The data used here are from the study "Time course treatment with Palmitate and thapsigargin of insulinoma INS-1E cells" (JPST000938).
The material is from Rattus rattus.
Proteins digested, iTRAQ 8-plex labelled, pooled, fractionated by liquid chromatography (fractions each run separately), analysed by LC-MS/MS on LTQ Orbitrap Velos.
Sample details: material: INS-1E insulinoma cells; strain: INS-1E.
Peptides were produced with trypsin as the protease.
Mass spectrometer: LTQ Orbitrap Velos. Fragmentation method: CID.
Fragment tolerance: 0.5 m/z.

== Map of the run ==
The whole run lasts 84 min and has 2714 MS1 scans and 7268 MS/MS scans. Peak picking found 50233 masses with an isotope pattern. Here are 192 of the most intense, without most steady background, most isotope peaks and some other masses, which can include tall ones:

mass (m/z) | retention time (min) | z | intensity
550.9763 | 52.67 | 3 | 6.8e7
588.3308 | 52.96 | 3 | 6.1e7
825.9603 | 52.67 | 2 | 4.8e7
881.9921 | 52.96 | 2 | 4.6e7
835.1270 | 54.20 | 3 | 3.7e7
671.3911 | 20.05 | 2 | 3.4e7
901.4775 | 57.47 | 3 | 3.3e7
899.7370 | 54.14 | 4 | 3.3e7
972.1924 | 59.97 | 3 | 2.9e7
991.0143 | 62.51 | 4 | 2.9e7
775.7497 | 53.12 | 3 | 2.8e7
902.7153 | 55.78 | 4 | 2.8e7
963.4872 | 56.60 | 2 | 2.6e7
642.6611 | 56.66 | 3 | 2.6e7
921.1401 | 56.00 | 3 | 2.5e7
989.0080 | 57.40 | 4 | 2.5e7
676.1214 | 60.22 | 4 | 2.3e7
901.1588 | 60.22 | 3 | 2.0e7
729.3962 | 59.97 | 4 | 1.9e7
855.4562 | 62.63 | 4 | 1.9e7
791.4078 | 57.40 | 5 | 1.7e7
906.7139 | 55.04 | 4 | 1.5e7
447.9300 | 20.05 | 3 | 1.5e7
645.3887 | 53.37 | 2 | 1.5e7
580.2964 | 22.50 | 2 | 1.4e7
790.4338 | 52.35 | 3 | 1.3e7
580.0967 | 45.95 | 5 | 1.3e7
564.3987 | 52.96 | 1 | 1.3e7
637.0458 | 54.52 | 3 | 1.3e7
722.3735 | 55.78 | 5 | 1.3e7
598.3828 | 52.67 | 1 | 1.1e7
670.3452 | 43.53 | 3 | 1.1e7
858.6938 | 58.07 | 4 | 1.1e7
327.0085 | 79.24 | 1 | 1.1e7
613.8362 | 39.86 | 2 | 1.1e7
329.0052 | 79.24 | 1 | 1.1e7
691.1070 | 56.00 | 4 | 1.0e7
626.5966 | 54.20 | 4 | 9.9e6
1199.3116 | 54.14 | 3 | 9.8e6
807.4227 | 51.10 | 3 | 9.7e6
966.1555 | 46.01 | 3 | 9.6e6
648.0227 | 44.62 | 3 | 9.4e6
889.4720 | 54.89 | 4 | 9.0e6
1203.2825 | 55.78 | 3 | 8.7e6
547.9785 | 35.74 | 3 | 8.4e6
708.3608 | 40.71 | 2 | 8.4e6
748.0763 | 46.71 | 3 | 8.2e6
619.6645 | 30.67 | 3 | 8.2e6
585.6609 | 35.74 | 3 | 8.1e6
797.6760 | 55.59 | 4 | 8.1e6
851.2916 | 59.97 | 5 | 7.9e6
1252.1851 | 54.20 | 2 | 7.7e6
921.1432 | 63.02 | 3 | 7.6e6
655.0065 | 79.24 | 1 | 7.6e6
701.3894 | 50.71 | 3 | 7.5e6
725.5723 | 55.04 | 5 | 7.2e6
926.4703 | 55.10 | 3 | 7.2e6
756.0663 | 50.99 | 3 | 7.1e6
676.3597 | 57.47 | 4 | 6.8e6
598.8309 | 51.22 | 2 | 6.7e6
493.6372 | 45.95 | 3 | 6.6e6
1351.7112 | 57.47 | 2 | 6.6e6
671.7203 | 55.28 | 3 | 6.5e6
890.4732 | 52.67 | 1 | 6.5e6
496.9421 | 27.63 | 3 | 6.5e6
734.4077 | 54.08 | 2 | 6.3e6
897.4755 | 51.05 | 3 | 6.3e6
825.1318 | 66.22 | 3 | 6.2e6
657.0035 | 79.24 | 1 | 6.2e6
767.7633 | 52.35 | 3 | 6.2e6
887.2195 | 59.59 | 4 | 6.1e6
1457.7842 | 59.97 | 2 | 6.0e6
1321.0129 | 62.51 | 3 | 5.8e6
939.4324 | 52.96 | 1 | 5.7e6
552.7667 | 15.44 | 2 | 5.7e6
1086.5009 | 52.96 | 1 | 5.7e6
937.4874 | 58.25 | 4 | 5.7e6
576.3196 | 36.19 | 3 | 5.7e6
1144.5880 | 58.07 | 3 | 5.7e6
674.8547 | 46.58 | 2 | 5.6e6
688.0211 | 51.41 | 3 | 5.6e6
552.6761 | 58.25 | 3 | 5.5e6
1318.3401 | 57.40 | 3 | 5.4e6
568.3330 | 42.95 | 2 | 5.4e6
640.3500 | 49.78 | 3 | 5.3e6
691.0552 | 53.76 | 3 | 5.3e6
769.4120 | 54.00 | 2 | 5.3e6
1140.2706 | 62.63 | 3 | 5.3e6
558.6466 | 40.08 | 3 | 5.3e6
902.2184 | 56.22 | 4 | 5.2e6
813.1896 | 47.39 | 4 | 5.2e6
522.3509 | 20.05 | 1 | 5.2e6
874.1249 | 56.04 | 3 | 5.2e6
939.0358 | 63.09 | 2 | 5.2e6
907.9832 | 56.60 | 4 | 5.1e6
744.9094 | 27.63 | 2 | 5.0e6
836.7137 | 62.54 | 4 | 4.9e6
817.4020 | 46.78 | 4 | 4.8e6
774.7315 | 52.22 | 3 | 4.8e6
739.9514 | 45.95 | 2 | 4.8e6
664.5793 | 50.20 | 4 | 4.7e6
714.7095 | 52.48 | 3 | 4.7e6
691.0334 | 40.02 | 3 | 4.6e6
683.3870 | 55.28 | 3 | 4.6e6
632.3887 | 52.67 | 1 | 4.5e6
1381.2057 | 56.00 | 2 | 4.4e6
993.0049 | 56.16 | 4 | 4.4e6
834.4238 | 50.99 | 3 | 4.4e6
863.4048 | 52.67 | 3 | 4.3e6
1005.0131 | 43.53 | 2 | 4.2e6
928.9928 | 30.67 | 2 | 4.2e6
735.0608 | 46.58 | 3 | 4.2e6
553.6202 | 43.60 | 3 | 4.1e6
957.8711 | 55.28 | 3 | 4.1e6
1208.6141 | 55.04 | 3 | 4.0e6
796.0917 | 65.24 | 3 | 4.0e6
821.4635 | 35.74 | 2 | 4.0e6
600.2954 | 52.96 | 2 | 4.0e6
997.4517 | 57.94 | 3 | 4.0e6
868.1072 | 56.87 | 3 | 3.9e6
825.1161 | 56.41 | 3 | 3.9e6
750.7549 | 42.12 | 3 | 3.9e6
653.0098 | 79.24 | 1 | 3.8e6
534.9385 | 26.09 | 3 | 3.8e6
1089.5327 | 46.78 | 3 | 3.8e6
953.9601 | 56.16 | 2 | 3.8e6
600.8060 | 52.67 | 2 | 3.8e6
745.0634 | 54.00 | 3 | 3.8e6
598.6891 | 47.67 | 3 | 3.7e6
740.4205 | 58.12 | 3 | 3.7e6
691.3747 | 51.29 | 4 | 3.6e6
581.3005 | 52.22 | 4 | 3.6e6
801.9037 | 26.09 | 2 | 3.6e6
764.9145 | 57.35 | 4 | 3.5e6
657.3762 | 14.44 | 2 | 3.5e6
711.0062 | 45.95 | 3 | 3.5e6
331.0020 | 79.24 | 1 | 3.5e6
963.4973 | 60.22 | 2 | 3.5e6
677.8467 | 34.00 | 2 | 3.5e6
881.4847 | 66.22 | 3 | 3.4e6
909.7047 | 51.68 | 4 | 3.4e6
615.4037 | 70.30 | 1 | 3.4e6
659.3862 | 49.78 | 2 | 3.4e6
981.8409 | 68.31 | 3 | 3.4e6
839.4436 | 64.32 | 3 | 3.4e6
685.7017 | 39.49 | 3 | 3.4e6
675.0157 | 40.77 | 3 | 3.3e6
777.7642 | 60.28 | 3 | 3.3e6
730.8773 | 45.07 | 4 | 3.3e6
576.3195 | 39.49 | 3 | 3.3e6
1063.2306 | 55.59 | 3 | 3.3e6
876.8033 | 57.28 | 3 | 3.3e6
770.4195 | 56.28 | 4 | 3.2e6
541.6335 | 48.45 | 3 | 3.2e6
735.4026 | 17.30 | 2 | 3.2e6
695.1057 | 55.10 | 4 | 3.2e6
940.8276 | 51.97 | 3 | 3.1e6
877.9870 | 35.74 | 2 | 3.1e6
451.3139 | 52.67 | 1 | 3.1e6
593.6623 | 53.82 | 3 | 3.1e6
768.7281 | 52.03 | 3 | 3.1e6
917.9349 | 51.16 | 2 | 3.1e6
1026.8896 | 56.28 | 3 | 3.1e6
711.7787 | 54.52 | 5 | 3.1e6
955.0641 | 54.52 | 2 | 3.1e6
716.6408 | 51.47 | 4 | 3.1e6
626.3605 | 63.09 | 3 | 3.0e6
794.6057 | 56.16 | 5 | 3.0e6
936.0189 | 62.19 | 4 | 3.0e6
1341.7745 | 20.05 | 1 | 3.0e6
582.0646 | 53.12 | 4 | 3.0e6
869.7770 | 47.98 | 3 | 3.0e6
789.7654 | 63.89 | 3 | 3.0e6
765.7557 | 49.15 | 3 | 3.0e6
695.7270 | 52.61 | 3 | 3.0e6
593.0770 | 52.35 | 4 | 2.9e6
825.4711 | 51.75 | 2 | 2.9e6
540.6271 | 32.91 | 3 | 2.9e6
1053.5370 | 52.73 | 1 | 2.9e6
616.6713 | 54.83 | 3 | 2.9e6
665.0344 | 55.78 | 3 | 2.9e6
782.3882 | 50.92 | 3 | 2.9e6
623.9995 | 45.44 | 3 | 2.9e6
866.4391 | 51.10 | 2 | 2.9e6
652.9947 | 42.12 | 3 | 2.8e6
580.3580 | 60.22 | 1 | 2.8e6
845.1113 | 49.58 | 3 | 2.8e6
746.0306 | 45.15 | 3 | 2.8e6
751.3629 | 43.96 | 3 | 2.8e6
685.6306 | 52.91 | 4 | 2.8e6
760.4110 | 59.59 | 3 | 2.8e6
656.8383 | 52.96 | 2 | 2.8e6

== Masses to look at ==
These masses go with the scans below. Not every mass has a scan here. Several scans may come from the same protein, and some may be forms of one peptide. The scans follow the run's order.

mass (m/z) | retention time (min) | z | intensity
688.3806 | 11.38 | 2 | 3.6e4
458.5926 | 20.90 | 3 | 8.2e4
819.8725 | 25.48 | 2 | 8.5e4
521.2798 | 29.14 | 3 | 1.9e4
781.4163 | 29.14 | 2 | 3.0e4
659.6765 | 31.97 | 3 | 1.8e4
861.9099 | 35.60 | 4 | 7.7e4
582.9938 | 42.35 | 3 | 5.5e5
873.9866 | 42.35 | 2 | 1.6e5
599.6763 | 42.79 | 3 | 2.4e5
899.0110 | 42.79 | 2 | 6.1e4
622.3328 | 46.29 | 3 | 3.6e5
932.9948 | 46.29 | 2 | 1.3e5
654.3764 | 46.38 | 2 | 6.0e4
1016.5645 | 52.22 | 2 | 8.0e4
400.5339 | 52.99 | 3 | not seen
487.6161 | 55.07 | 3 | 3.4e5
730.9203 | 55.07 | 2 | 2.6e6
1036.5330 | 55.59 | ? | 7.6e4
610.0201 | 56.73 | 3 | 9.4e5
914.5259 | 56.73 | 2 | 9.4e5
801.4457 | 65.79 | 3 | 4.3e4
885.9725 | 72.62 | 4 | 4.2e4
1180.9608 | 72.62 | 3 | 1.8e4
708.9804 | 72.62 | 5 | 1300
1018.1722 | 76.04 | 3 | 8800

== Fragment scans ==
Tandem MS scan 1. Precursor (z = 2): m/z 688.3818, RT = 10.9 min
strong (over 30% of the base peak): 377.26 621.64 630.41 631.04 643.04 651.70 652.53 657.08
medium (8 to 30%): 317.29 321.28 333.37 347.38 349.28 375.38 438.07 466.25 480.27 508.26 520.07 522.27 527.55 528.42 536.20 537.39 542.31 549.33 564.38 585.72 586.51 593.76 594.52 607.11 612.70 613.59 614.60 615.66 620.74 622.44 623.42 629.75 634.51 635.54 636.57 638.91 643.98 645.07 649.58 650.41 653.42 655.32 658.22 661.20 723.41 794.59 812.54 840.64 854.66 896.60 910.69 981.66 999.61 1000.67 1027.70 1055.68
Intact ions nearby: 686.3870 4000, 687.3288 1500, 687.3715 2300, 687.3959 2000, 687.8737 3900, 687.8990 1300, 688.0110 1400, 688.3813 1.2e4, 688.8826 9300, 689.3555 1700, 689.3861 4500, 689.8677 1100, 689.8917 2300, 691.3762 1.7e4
Suggested sequence: no peptide assigned

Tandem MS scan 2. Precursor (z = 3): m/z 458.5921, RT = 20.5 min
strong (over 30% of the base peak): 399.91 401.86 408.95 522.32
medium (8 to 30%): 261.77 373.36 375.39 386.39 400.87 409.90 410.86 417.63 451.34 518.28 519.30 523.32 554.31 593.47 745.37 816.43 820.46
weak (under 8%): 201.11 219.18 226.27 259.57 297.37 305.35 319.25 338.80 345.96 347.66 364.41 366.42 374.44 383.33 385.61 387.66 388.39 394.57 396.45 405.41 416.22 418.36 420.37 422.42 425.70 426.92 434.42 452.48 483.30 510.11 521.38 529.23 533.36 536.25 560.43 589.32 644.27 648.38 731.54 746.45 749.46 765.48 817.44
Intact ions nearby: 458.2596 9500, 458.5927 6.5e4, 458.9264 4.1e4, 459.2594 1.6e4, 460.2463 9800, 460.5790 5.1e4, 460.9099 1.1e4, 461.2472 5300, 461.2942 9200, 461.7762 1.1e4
Suggested sequence: [iTRAQ8plex]-AM[Oxidation]NGSAAK[iTRAQ8plex] (0.95)
Protein: Transcription factor SOX-6 (Sox6, A0A0G2JTZ2, Rattus norvegicus)
Annotation: 261.77 = y2++ | 451.34 = y1 | 452.48 = y1 M+1 | 522.32 = y2 | 593.47 = y3

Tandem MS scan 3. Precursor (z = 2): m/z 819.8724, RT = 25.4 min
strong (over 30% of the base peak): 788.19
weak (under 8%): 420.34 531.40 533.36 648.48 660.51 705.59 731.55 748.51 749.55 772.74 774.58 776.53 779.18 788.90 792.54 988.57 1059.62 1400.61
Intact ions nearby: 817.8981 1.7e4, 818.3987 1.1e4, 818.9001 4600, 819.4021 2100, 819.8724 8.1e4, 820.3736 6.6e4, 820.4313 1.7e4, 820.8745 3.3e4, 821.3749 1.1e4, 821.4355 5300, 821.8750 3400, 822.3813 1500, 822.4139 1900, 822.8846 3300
Suggested sequence: [Acetyl]-ASGSM[Oxidation]AASEEERSLR (0.60)
Protein: cAMP-dependent protein kinase type I-alpha regulatory subunit (Prkar1a, P09456, Rattus norvegicus), if the peptide is right
Annotation: 531.40 = y4 | 660.51 = y5

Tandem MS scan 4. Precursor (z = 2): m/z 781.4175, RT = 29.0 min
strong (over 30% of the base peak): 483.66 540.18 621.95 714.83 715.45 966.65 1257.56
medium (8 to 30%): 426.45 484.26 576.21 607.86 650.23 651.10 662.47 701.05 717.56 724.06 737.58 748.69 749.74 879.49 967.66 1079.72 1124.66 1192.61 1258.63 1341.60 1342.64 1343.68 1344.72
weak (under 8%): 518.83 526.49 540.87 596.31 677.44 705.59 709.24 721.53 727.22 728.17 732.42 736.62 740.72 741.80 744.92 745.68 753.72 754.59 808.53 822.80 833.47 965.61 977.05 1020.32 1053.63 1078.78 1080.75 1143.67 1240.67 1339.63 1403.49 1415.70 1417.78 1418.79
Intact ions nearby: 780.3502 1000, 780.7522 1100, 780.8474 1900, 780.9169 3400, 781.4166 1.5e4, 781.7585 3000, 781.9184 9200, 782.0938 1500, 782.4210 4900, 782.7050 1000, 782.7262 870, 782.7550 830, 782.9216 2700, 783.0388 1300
Suggested sequence: [iTRAQ8plex]-K[iTRAQ8plex]NDIYGED (0.95)
Protein: Rab GDP dissociation inhibitor beta (Gdi2, P50399, Rattus norvegicus)
Annotation: 596.31 = y5 | 621.95 = b5++ | 714.83 = b7++ | 737.58 = b1 | 833.47 = b2-H2O | 966.65 = b3 | 967.66 = b3 M+1 | 1079.72 = b4 | 1080.75 = b4 M+1

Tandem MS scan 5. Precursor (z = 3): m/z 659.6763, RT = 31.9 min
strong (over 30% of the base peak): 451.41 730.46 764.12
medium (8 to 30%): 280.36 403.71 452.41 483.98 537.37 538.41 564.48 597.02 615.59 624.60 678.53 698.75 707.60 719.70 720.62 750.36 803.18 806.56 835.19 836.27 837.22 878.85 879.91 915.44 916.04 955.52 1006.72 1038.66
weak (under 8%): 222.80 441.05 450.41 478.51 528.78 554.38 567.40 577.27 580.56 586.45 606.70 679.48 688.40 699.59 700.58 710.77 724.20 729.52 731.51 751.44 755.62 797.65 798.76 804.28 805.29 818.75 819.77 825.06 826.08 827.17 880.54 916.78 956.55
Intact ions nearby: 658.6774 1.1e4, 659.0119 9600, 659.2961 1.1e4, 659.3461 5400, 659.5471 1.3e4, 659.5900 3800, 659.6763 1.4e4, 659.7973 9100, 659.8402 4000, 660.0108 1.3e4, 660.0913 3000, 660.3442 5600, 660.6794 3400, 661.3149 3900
Suggested sequence: [iTRAQ8plex]-M[Oxidation]YDPQTDQNIK[iTRAQ8plex] (0.99)
Protein: Ubiquitin carboxyl-terminal hydrolase 7 (Usp7, Q4VSI4, Rattus norvegicus)
Annotation: 451.41 = y1 | 478.51 = b5++ | 564.48 = y2 | 586.45 = b7++ | 615.59 = y8-H2O++ or b2 | 624.60 = y8++ | 678.53 = y3 | 679.48 = y3 M+1 | 707.60 = b9++ | 730.46 = b3 | 731.51 = b3 M+1 | 764.12 = b10++ | 806.56 = y4 | 955.52 = b5 | 956.55 = b5 M+1

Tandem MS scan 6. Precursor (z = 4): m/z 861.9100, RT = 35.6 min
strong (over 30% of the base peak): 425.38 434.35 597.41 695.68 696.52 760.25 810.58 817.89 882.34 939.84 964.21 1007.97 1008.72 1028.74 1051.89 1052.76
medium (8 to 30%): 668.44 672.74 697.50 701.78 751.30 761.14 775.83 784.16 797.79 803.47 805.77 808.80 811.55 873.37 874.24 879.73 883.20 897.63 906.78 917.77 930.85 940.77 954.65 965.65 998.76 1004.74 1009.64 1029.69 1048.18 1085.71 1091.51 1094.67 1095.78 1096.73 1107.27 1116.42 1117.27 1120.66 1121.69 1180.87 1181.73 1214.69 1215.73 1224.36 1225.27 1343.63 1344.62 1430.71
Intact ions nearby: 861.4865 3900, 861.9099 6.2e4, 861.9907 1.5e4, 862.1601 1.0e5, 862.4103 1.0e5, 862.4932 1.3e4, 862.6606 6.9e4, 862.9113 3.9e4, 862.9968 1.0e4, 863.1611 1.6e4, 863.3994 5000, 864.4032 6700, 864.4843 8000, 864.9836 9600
Suggested sequence: [iTRAQ8plex]-EYVNSTSEESHDEDEIRPVQQQDLHR (0.99)
Protein: Outer mitochondrial transmembrane helix translocase (Atad1, Q505J9, Rattus norvegicus)
Annotation: 425.38 = y3 | 434.35 = b1 | 597.41 = b2 | 668.44 = y5 | 672.74 = y16+++ or b9++ | 701.78 = y17+++ | 760.25 = y12++ | 810.58 = b4 | 811.55 = b4 M+1 | 817.89 = y13++ | 882.34 = y14++ | 897.63 = b5 or b13-H2O++ | 906.78 = b13++ | 939.84 = y15++ | 964.21 = b14++ | 1004.74 = y25+++ | 1028.74 = b15++ | 1051.89 = y17++ | 1085.71 = b7 | 1107.27 = y18-H2O++ | 1116.42 = y18++ | 1120.66 = y9 | 1121.69 = y9 M+1 | 1180.87 = y19++ | 1214.69 = b8 | 1224.36 = y20++ | 1343.63 = b9 | 1344.62 = b9 M+1 | 1430.71 = b10

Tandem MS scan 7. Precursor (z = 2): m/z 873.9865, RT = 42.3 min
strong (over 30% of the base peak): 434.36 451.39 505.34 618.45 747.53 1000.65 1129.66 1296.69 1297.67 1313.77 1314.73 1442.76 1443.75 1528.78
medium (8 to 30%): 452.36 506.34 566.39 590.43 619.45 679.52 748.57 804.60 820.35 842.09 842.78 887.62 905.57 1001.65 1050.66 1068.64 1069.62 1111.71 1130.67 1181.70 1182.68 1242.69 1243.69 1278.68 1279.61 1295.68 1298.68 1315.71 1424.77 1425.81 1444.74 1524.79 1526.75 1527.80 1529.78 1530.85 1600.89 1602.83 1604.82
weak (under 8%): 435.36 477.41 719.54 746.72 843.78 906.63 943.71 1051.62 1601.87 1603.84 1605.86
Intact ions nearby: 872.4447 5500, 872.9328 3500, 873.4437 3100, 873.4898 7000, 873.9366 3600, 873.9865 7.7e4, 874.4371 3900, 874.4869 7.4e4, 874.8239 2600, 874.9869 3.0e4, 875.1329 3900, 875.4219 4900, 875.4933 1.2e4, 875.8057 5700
Suggested sequence: [iTRAQ8plex]-EAIEGTYIDK[iTRAQ8plex] (0.99)
Protein: Small ribosomal subunit protein uS17 (Rps11, P62282, Rattus norvegicus)
Annotation: 434.36 = b1 | 435.36 = b1 M+1 | 451.39 = y1 | 452.36 = y1 M+1 | 477.41 = a2 | 505.34 = b2 | 506.34 = b2 M+1 | 566.39 = y2 | 590.43 = a3 | 618.45 = b3 | 619.45 = b3 M+1 | 679.52 = y3 | 719.54 = a4 | 747.53 = b4 | 748.57 = b4 M+1 | 804.60 = b5 | 887.62 = b6-H2O | 905.57 = b6 | 906.63 = b6 M+1 | 943.71 = y5 | 1000.65 = y6 | 1001.65 = y6 M+1 | 1050.66 = b7-H2O | 1068.64 = b7 | 1069.62 = b7 M+1 | 1111.71 = y7-H2O | 1129.66 = y7 | 1130.67 = y7 M+1 | 1181.70 = b8 | 1182.68 = b8 M+1 | 1242.69 = y8 | 1243.69 = y8 M+1 | 1278.68 = b9-H2O | 1279.61 = b9-H2O M+1 | 1296.69 = b9 | 1297.67 = b9 M+1 | 1313.77 = y9 | 1314.73 = y9 M+1

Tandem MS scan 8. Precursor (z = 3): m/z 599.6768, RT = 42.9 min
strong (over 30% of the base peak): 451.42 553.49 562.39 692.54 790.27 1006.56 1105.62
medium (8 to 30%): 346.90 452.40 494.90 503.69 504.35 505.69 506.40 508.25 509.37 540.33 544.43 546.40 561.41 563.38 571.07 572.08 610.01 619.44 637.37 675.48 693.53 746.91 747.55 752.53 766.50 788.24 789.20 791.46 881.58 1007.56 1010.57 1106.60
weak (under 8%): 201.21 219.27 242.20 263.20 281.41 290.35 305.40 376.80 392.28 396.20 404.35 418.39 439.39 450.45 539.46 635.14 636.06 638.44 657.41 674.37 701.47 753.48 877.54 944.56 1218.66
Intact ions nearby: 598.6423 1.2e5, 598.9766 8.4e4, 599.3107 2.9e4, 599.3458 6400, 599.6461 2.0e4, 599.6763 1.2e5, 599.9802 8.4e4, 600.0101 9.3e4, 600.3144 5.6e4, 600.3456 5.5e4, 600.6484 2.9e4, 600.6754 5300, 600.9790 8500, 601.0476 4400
Suggested sequence: [iTRAQ8plex]-LQEDSEVLQK[iTRAQ8plex] (0.99)
Protein: Queuine tRNA-ribosyltransferase accessory subunit 2 (Qtrt2, A0A1W2Q6P4, Rattus norvegicus)
Annotation: 290.35 = y2++ | 346.90 = y3++ | 418.39 = b1 | 439.39 = b5++ | 451.42 = y1 | 452.40 = y1 M+1 | 494.90 = b6-H2O++ | 544.43 = b7-H2O++ | 546.40 = b2 | 553.49 = b7++ | 561.41 = y2-H2O | 610.01 = b8++ | 657.41 = b3-H2O | 675.48 = b3 | 692.54 = y3 | 693.53 = y3 M+1 | 877.54 = b5 | 1006.56 = b6 | 1105.62 = b7 | 1106.60 = b7 M+1 | 1218.66 = b8

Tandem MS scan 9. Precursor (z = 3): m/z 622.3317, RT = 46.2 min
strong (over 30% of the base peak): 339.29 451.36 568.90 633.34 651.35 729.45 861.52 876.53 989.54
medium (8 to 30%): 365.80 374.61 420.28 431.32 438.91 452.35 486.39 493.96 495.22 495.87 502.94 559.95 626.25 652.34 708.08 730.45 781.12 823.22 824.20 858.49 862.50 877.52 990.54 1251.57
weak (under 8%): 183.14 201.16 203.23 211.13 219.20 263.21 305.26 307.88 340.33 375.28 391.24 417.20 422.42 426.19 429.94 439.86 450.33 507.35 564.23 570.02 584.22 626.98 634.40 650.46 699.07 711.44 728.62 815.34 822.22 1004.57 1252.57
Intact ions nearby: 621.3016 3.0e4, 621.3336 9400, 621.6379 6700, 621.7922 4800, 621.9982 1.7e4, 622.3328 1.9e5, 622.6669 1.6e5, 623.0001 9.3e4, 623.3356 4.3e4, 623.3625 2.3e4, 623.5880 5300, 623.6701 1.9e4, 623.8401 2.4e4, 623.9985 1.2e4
Suggested sequence: [iTRAQ8plex]-DSGSPLQFDYK[iTRAQ8plex] (0.99)
Protein: Ribosomal RNA processing 1B (Rrp1b, A0ABK0LB97, Rattus norvegicus)
Annotation: 307.88 = y2++ | 374.61 = b5++ | 420.28 = b1 | 422.42 = b6-H2O++ | 431.32 = b6++ | 438.91 = y4++ | 451.36 = y1 | 452.35 = y1 M+1 | 486.39 = b7-H2O++ | 493.96 = y5-H2O++ | 495.22 = b7++ | 502.94 = y5++ | 507.35 = b2 | 564.23 = b3 | 568.90 = b8++ | 626.25 = b9++ | 633.34 = b4-H2O | 634.40 = b4-H2O M+1 | 651.35 = b4 or y8++ | 699.07 = b10-H2O++ | 708.08 = b10++ | 711.44 = y3-H2O | 729.45 = y3 | 858.49 = y4-H2O | 861.52 = b6 | 862.50 = b6 M+1 | 876.53 = y4 | 877.52 = y4 M+1 | 989.54 = b7 | 990.54 = b7 M+1 | 1004.57 = y5 | 1251.57 = b9 | 1252.57 = b9 M+1

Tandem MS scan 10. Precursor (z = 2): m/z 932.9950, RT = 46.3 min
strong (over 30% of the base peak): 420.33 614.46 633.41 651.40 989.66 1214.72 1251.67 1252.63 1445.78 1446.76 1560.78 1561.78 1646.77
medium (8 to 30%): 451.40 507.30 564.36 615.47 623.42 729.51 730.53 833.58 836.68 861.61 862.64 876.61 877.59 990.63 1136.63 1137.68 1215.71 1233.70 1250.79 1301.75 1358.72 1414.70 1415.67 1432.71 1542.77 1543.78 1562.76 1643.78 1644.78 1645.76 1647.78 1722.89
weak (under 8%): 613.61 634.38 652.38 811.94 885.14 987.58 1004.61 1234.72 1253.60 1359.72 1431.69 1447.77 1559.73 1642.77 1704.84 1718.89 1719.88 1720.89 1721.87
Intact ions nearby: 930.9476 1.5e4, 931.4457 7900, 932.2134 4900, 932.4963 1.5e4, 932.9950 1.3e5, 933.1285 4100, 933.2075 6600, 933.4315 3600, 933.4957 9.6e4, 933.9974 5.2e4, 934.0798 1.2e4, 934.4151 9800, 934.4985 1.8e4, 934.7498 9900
The same neutral mass as scan 9, in a different charge state and at about the same time. Shared peaks include that scan's b3, b6, b7, b9, y1, y3, y4 and y5.
Suggested sequence: [iTRAQ8plex]-DSGSPLQFDYK[iTRAQ8plex] (0.99)
Protein: Ribosomal RNA processing 1B (Rrp1b, A0ABK0LB97, Rattus norvegicus)
Annotation: 420.33 = b1 | 451.40 = y1 | 507.30 = b2 | 564.36 = b3 | 614.46 = y2 | 615.47 = y2 M+1 | 623.42 = a4 | 633.41 = b4-H2O | 651.40 = b4 | 652.38 = b4 M+1 | 729.51 = y3 | 730.53 = y3 M+1 | 833.58 = a6 | 861.61 = b6 | 862.64 = b6 M+1 | 876.61 = y4 | 877.59 = y4 M+1 | 987.58 = y5-NH3 | 989.66 = b7 | 990.63 = b7 M+1 | 1004.61 = y5 | 1136.63 = b8 | 1137.68 = b8 M+1 | 1214.72 = y7 | 1215.71 = y7 M+1 | 1233.70 = b9-H2O | 1251.67 = b9 | 1252.63 = b9 M+1 | 1301.75 = y8 | 1358.72 = y9 | 1359.72 = y9 M+1 | 1414.70 = b10 | 1415.67 = b10 M+1 | 1445.78 = y10 | 1446.76 = y10 M+1

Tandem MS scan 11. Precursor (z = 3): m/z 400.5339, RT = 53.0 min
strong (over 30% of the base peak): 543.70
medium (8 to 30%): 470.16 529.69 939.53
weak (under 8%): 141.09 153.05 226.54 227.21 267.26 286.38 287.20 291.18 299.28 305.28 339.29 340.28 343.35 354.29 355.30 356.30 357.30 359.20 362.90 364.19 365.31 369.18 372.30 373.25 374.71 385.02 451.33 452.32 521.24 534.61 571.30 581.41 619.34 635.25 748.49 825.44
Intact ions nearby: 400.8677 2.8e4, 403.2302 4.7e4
Suggested sequence: [Acetyl]-M[Oxidation]DAQSSAK[iTRAQ8plex] (0.45)
Protein: Choline-phosphate cytidylyltransferase A (Pcyt1a, P19836, Rattus norvegicus), if the peptide is right
Annotation: none made

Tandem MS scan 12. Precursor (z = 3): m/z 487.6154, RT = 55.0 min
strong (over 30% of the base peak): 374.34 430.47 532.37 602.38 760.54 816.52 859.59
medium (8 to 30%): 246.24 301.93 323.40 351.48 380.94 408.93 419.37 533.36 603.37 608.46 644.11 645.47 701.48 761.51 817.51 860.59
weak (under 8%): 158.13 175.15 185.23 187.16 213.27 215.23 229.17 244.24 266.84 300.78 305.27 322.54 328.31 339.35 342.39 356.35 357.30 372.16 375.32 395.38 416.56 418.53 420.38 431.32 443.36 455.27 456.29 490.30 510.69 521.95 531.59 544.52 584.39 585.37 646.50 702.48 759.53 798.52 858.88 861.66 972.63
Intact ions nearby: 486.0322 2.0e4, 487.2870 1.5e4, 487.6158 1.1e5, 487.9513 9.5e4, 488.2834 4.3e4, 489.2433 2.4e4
Suggested sequence: [iTRAQ8plex]-NLLDVIDQAR (0.99)
Protein: Focal adhesion kinase 1 (Ptk2, A0A8L2Q4U8, Rattus norvegicus)
Annotation: 175.15 = y1 | 229.17 = y2-NH3 | 246.24 = y2 | 301.93 = y5++ | 323.40 = b3++ | 342.39 = y6-H2O++ | 351.48 = y6++ | 356.35 = y3-H2O | 357.30 = y3-NH3 | 374.34 = y3 | 375.32 = y3 M+1 | 380.94 = b4++ | 408.93 = y7++ | 419.37 = b1 | 420.38 = b1 M+1 | 430.47 = b5++ | 456.29 = y8-H2O++ | 532.37 = b2 | 533.36 = b2 M+1 | 544.52 = b7++ | 602.38 = y5 | 603.37 = y5 M+1 | 608.46 = b8++ | 644.11 = b9++ | 645.47 = b3 | 646.50 = b3 M+1 | 701.48 = y6 | 702.48 = y6 M+1 | 760.54 = b4 | 761.51 = b4 M+1 | 816.52 = y7 | 817.51 = y7 M+1 | 859.59 = b5 | 860.59 = b5 M+1 | 972.63 = b6

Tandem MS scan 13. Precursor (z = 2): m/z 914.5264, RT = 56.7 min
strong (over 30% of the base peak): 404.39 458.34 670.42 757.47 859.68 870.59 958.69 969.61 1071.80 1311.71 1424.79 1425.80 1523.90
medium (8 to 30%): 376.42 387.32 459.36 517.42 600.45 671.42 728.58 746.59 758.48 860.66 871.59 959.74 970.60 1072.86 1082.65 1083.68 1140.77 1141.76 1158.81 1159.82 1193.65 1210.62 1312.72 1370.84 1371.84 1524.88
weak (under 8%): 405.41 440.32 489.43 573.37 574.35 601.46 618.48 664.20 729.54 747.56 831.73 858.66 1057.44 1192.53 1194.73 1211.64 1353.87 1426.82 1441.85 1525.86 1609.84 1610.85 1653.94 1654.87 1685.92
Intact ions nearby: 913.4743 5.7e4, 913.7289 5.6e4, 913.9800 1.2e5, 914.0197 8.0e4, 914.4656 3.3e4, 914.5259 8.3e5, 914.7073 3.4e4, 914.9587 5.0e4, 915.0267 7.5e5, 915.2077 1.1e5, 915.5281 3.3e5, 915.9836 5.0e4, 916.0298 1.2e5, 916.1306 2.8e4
Suggested sequence: [iTRAQ8plex]-VLTQLVLSPDAPDR (0.99)
Protein: RNA polymerase II subunit A C-terminal domain phosphatase (Ctdp1, A0A0G2K0J7, Rattus norvegicus)
Annotation: 376.42 = a1 | 387.32 = y3 | 404.39 = b1 | 405.41 = b1 M+1 | 440.32 = y4-H2O | 458.34 = y4 | 459.36 = y4 M+1 | 489.43 = a2 | 517.42 = b2 | 573.37 = y5 | 600.45 = b3-H2O | 618.48 = b3 | 670.42 = y6 | 671.42 = y6 M+1 | 728.58 = b4-H2O | 746.59 = b4 | 747.56 = b4 M+1 | 757.47 = y7 | 758.48 = y7 M+1 | 831.73 = a5 | 859.68 = b5 | 860.66 = b5 M+1 | 870.59 = y8 | 871.59 = y8 M+1 | 958.69 = b6 | 959.74 = b6 M+1 | 969.61 = y9 | 970.60 = y9 M+1 | 1071.80 = b7 | 1072.86 = b7 M+1 | 1082.65 = y10 | 1083.68 = y10 M+1 | 1140.77 = b8-H2O | 1158.81 = b8 | 1159.82 = b8 M+1 | 1193.65 = y11-NH3 | 1194.73 = y11-NH3 M+1 | 1210.62 = y11 | 1211.64 = y11 M+1 | 1311.71 = y12 | 1312.72 = y12 M+1 | 1353.87 = b10-NH3 | 1370.84 = b10 | 1371.84 = b10 M+1 | 1424.79 = y13 | 1425.80 = y13 M+1 | 1441.85 = b11 | 1653.94 = b13 | 1654.87 = b13 M+1

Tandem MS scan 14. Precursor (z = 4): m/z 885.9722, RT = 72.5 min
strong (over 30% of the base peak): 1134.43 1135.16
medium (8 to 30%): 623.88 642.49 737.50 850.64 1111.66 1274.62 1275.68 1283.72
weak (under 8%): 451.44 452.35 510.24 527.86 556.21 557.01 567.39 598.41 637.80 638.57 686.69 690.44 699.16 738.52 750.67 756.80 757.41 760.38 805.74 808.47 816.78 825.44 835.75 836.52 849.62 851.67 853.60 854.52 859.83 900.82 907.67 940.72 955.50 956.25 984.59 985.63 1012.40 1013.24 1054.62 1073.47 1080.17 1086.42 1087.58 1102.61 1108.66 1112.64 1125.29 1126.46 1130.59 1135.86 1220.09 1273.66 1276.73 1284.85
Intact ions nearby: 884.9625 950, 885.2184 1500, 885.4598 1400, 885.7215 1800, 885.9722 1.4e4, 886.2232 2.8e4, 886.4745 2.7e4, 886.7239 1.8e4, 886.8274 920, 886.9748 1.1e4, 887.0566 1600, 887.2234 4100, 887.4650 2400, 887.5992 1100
Suggested sequence: [iTRAQ8plex]-FDGILGM[Oxidation]GYPFISVNNVLPVFDNLM[Oxidation]K[iTRAQ8plex] (0.99)
Protein: Cathepsin D (Ctsd, A6HY44, Rattus norvegicus)
Annotation: 451.44 = y1 | 567.39 = b2 | 598.41 = y2 | 642.49 = y8++ | 737.50 = b4 | 738.52 = b4 M+1 | 808.47 = y4-NH3 | 825.44 = y4 | 850.64 = b5 | 851.67 = b5 M+1 | 907.67 = b6 | 1054.62 = b7 | 1111.66 = b8 | 1112.64 = b8 M+1 | 1134.43 = y17++ | 1274.62 = b9 | 1275.68 = b9 M+1 | 1283.72 = y8 | 1284.85 = y8 M+1

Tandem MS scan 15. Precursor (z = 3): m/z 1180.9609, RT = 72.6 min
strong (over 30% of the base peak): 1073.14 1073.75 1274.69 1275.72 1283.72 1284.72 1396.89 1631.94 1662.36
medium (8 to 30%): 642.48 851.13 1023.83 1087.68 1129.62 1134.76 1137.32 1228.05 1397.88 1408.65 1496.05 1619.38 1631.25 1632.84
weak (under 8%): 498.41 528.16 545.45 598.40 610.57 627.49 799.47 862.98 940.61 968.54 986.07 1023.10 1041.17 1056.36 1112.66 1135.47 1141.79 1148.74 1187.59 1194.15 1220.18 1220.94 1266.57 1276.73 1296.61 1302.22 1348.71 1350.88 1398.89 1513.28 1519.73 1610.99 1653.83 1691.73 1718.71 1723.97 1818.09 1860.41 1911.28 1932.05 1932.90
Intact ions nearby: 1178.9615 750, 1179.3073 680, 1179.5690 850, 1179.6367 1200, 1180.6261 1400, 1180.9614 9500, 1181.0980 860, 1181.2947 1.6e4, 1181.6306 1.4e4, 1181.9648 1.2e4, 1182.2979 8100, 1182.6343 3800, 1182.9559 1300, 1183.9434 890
Same neutral mass as scan 14, at another charge and at about the same time. Recurring here: that scan's b9, y2, y8 and y8++.
Suggested sequence: [iTRAQ8plex]-FDGILGM[Oxidation]GYPFISVNNVLPVFDNLM[Oxidation]K[iTRAQ8plex] (0.90)
Protein: Cathepsin D (Ctsd, A6HY44, Rattus norvegicus)
Annotation: 598.40 = y2 | 642.48 = y8++ | 851.13 = b13-H2O++ | 940.61 = y5 | 1023.83 = b16++ | 1073.14 = b17++ | 1087.68 = y6 | 1129.62 = b18++ | 1228.05 = b20++ | 1274.69 = b9 | 1275.72 = b9 M+1 | 1283.72 = y8 | 1284.72 = y8 M+1 | 1396.89 = y9 | 1397.88 = y9 M+1 | 1496.05 = y10 | 1631.94 = b12 | 1632.84 = b12 M+1 | 1723.97 = y12 | 1818.09 = b14 | 1932.05 = b15 | 1932.90 = b15 M+1

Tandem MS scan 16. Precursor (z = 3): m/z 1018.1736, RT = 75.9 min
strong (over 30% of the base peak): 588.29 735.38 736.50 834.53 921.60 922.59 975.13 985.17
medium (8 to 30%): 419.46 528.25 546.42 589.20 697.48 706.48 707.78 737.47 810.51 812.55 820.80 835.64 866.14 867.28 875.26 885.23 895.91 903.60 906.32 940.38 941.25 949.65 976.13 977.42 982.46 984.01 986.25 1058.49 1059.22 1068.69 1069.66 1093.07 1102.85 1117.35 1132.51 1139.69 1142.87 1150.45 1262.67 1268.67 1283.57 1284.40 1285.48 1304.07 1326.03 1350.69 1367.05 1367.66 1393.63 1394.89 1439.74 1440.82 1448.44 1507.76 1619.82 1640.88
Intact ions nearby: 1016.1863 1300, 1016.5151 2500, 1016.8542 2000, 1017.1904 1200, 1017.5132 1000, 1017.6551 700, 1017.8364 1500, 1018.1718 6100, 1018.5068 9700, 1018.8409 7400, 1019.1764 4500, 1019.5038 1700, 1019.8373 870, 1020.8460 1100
Suggested sequence: [iTRAQ8plex]-DSM[Oxidation]PFC[Carbamidomethyl]PIVFEELWLHPSSQRR picked at isotope +1 (0.35)
Annotation: 528.25 = y4-H2O | 546.42 = y4 | 1058.49 = b6 | 1068.69 = y17-H2O++ | 1093.07 = b15++ | 1262.67 = y10-NH3 | 1268.67 = b8 | 1367.66 = b9

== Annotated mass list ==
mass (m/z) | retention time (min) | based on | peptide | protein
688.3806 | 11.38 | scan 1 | unknown | -
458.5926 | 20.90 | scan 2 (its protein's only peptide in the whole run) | [iTRAQ8plex]-AM[Oxidation]NGSAAK[iTRAQ8plex] | Sox6 (rests on one peptide)
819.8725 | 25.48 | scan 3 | [Acetyl]-ASGSM[Oxidation]AASEEERSLR (uncertain) | Prkar1a, if the peptide is right
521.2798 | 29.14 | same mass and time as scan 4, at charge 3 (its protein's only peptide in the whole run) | [iTRAQ8plex]-K[iTRAQ8plex]NDIYGED | Gdi2 (rests on one peptide)
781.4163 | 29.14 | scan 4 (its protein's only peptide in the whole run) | [iTRAQ8plex]-K[iTRAQ8plex]NDIYGED | Gdi2 (rests on one peptide)
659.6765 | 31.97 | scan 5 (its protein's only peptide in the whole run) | [iTRAQ8plex]-M[Oxidation]YDPQTDQNIK[iTRAQ8plex] | Usp7 (rests on one peptide)
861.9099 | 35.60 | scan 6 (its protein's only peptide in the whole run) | [iTRAQ8plex]-EYVNSTSEESHDEDEIRPVQQQDLHR | Atad1 (rests on one peptide)
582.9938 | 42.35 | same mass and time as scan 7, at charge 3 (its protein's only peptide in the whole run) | [iTRAQ8plex]-EAIEGTYIDK[iTRAQ8plex] | Rps11 (rests on one peptide)
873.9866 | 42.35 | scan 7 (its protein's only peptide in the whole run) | [iTRAQ8plex]-EAIEGTYIDK[iTRAQ8plex] | Rps11 (rests on one peptide)
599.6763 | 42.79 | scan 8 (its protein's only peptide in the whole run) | [iTRAQ8plex]-LQEDSEVLQK[iTRAQ8plex] | Qtrt2 (rests on one peptide)
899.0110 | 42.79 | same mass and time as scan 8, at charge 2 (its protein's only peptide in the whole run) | [iTRAQ8plex]-LQEDSEVLQK[iTRAQ8plex] | Qtrt2 (rests on one peptide)
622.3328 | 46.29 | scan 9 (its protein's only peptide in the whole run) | [iTRAQ8plex]-DSGSPLQFDYK[iTRAQ8plex] | Rrp1b (rests on one peptide)
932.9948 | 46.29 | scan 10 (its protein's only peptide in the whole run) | [iTRAQ8plex]-DSGSPLQFDYK[iTRAQ8plex] | Rrp1b (rests on one peptide)
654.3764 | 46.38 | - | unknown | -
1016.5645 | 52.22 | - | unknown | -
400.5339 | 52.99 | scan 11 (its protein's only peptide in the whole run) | [Acetyl]-M[Oxidation]DAQSSAK[iTRAQ8plex] (only a guess) | Pcyt1a, if the peptide is right (rests on one peptide)
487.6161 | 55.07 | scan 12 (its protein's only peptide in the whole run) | [iTRAQ8plex]-NLLDVIDQAR | Ptk2 (rests on one peptide)
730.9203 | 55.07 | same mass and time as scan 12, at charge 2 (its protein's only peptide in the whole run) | [iTRAQ8plex]-NLLDVIDQAR | Ptk2 (rests on one peptide)
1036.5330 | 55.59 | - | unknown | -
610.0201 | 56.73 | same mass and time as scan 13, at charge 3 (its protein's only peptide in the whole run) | [iTRAQ8plex]-VLTQLVLSPDAPDR | Ctdp1 (rests on one peptide)
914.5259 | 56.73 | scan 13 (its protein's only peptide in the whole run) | [iTRAQ8plex]-VLTQLVLSPDAPDR | Ctdp1 (rests on one peptide)
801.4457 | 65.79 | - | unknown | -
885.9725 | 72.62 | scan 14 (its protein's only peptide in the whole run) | [iTRAQ8plex]-FDGILGM[Oxidation]GYPFISVNNVLPVFDNLM[Oxidation]K[iTRAQ8plex] | Ctsd (rests on one peptide)
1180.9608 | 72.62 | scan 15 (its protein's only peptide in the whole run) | [iTRAQ8plex]-FDGILGM[Oxidation]GYPFISVNNVLPVFDNLM[Oxidation]K[iTRAQ8plex] | Ctsd (rests on one peptide)
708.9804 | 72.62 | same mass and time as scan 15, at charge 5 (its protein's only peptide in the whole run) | [iTRAQ8plex]-FDGILGM[Oxidation]GYPFISVNNVLPVFDNLM[Oxidation]K[iTRAQ8plex] | Ctsd (rests on one peptide)
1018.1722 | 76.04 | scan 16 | [iTRAQ8plex]-DSM[Oxidation]PFC[Carbamidomethyl]PIVFEELWLHPSSQRR picked at isotope +1 (only a guess) | -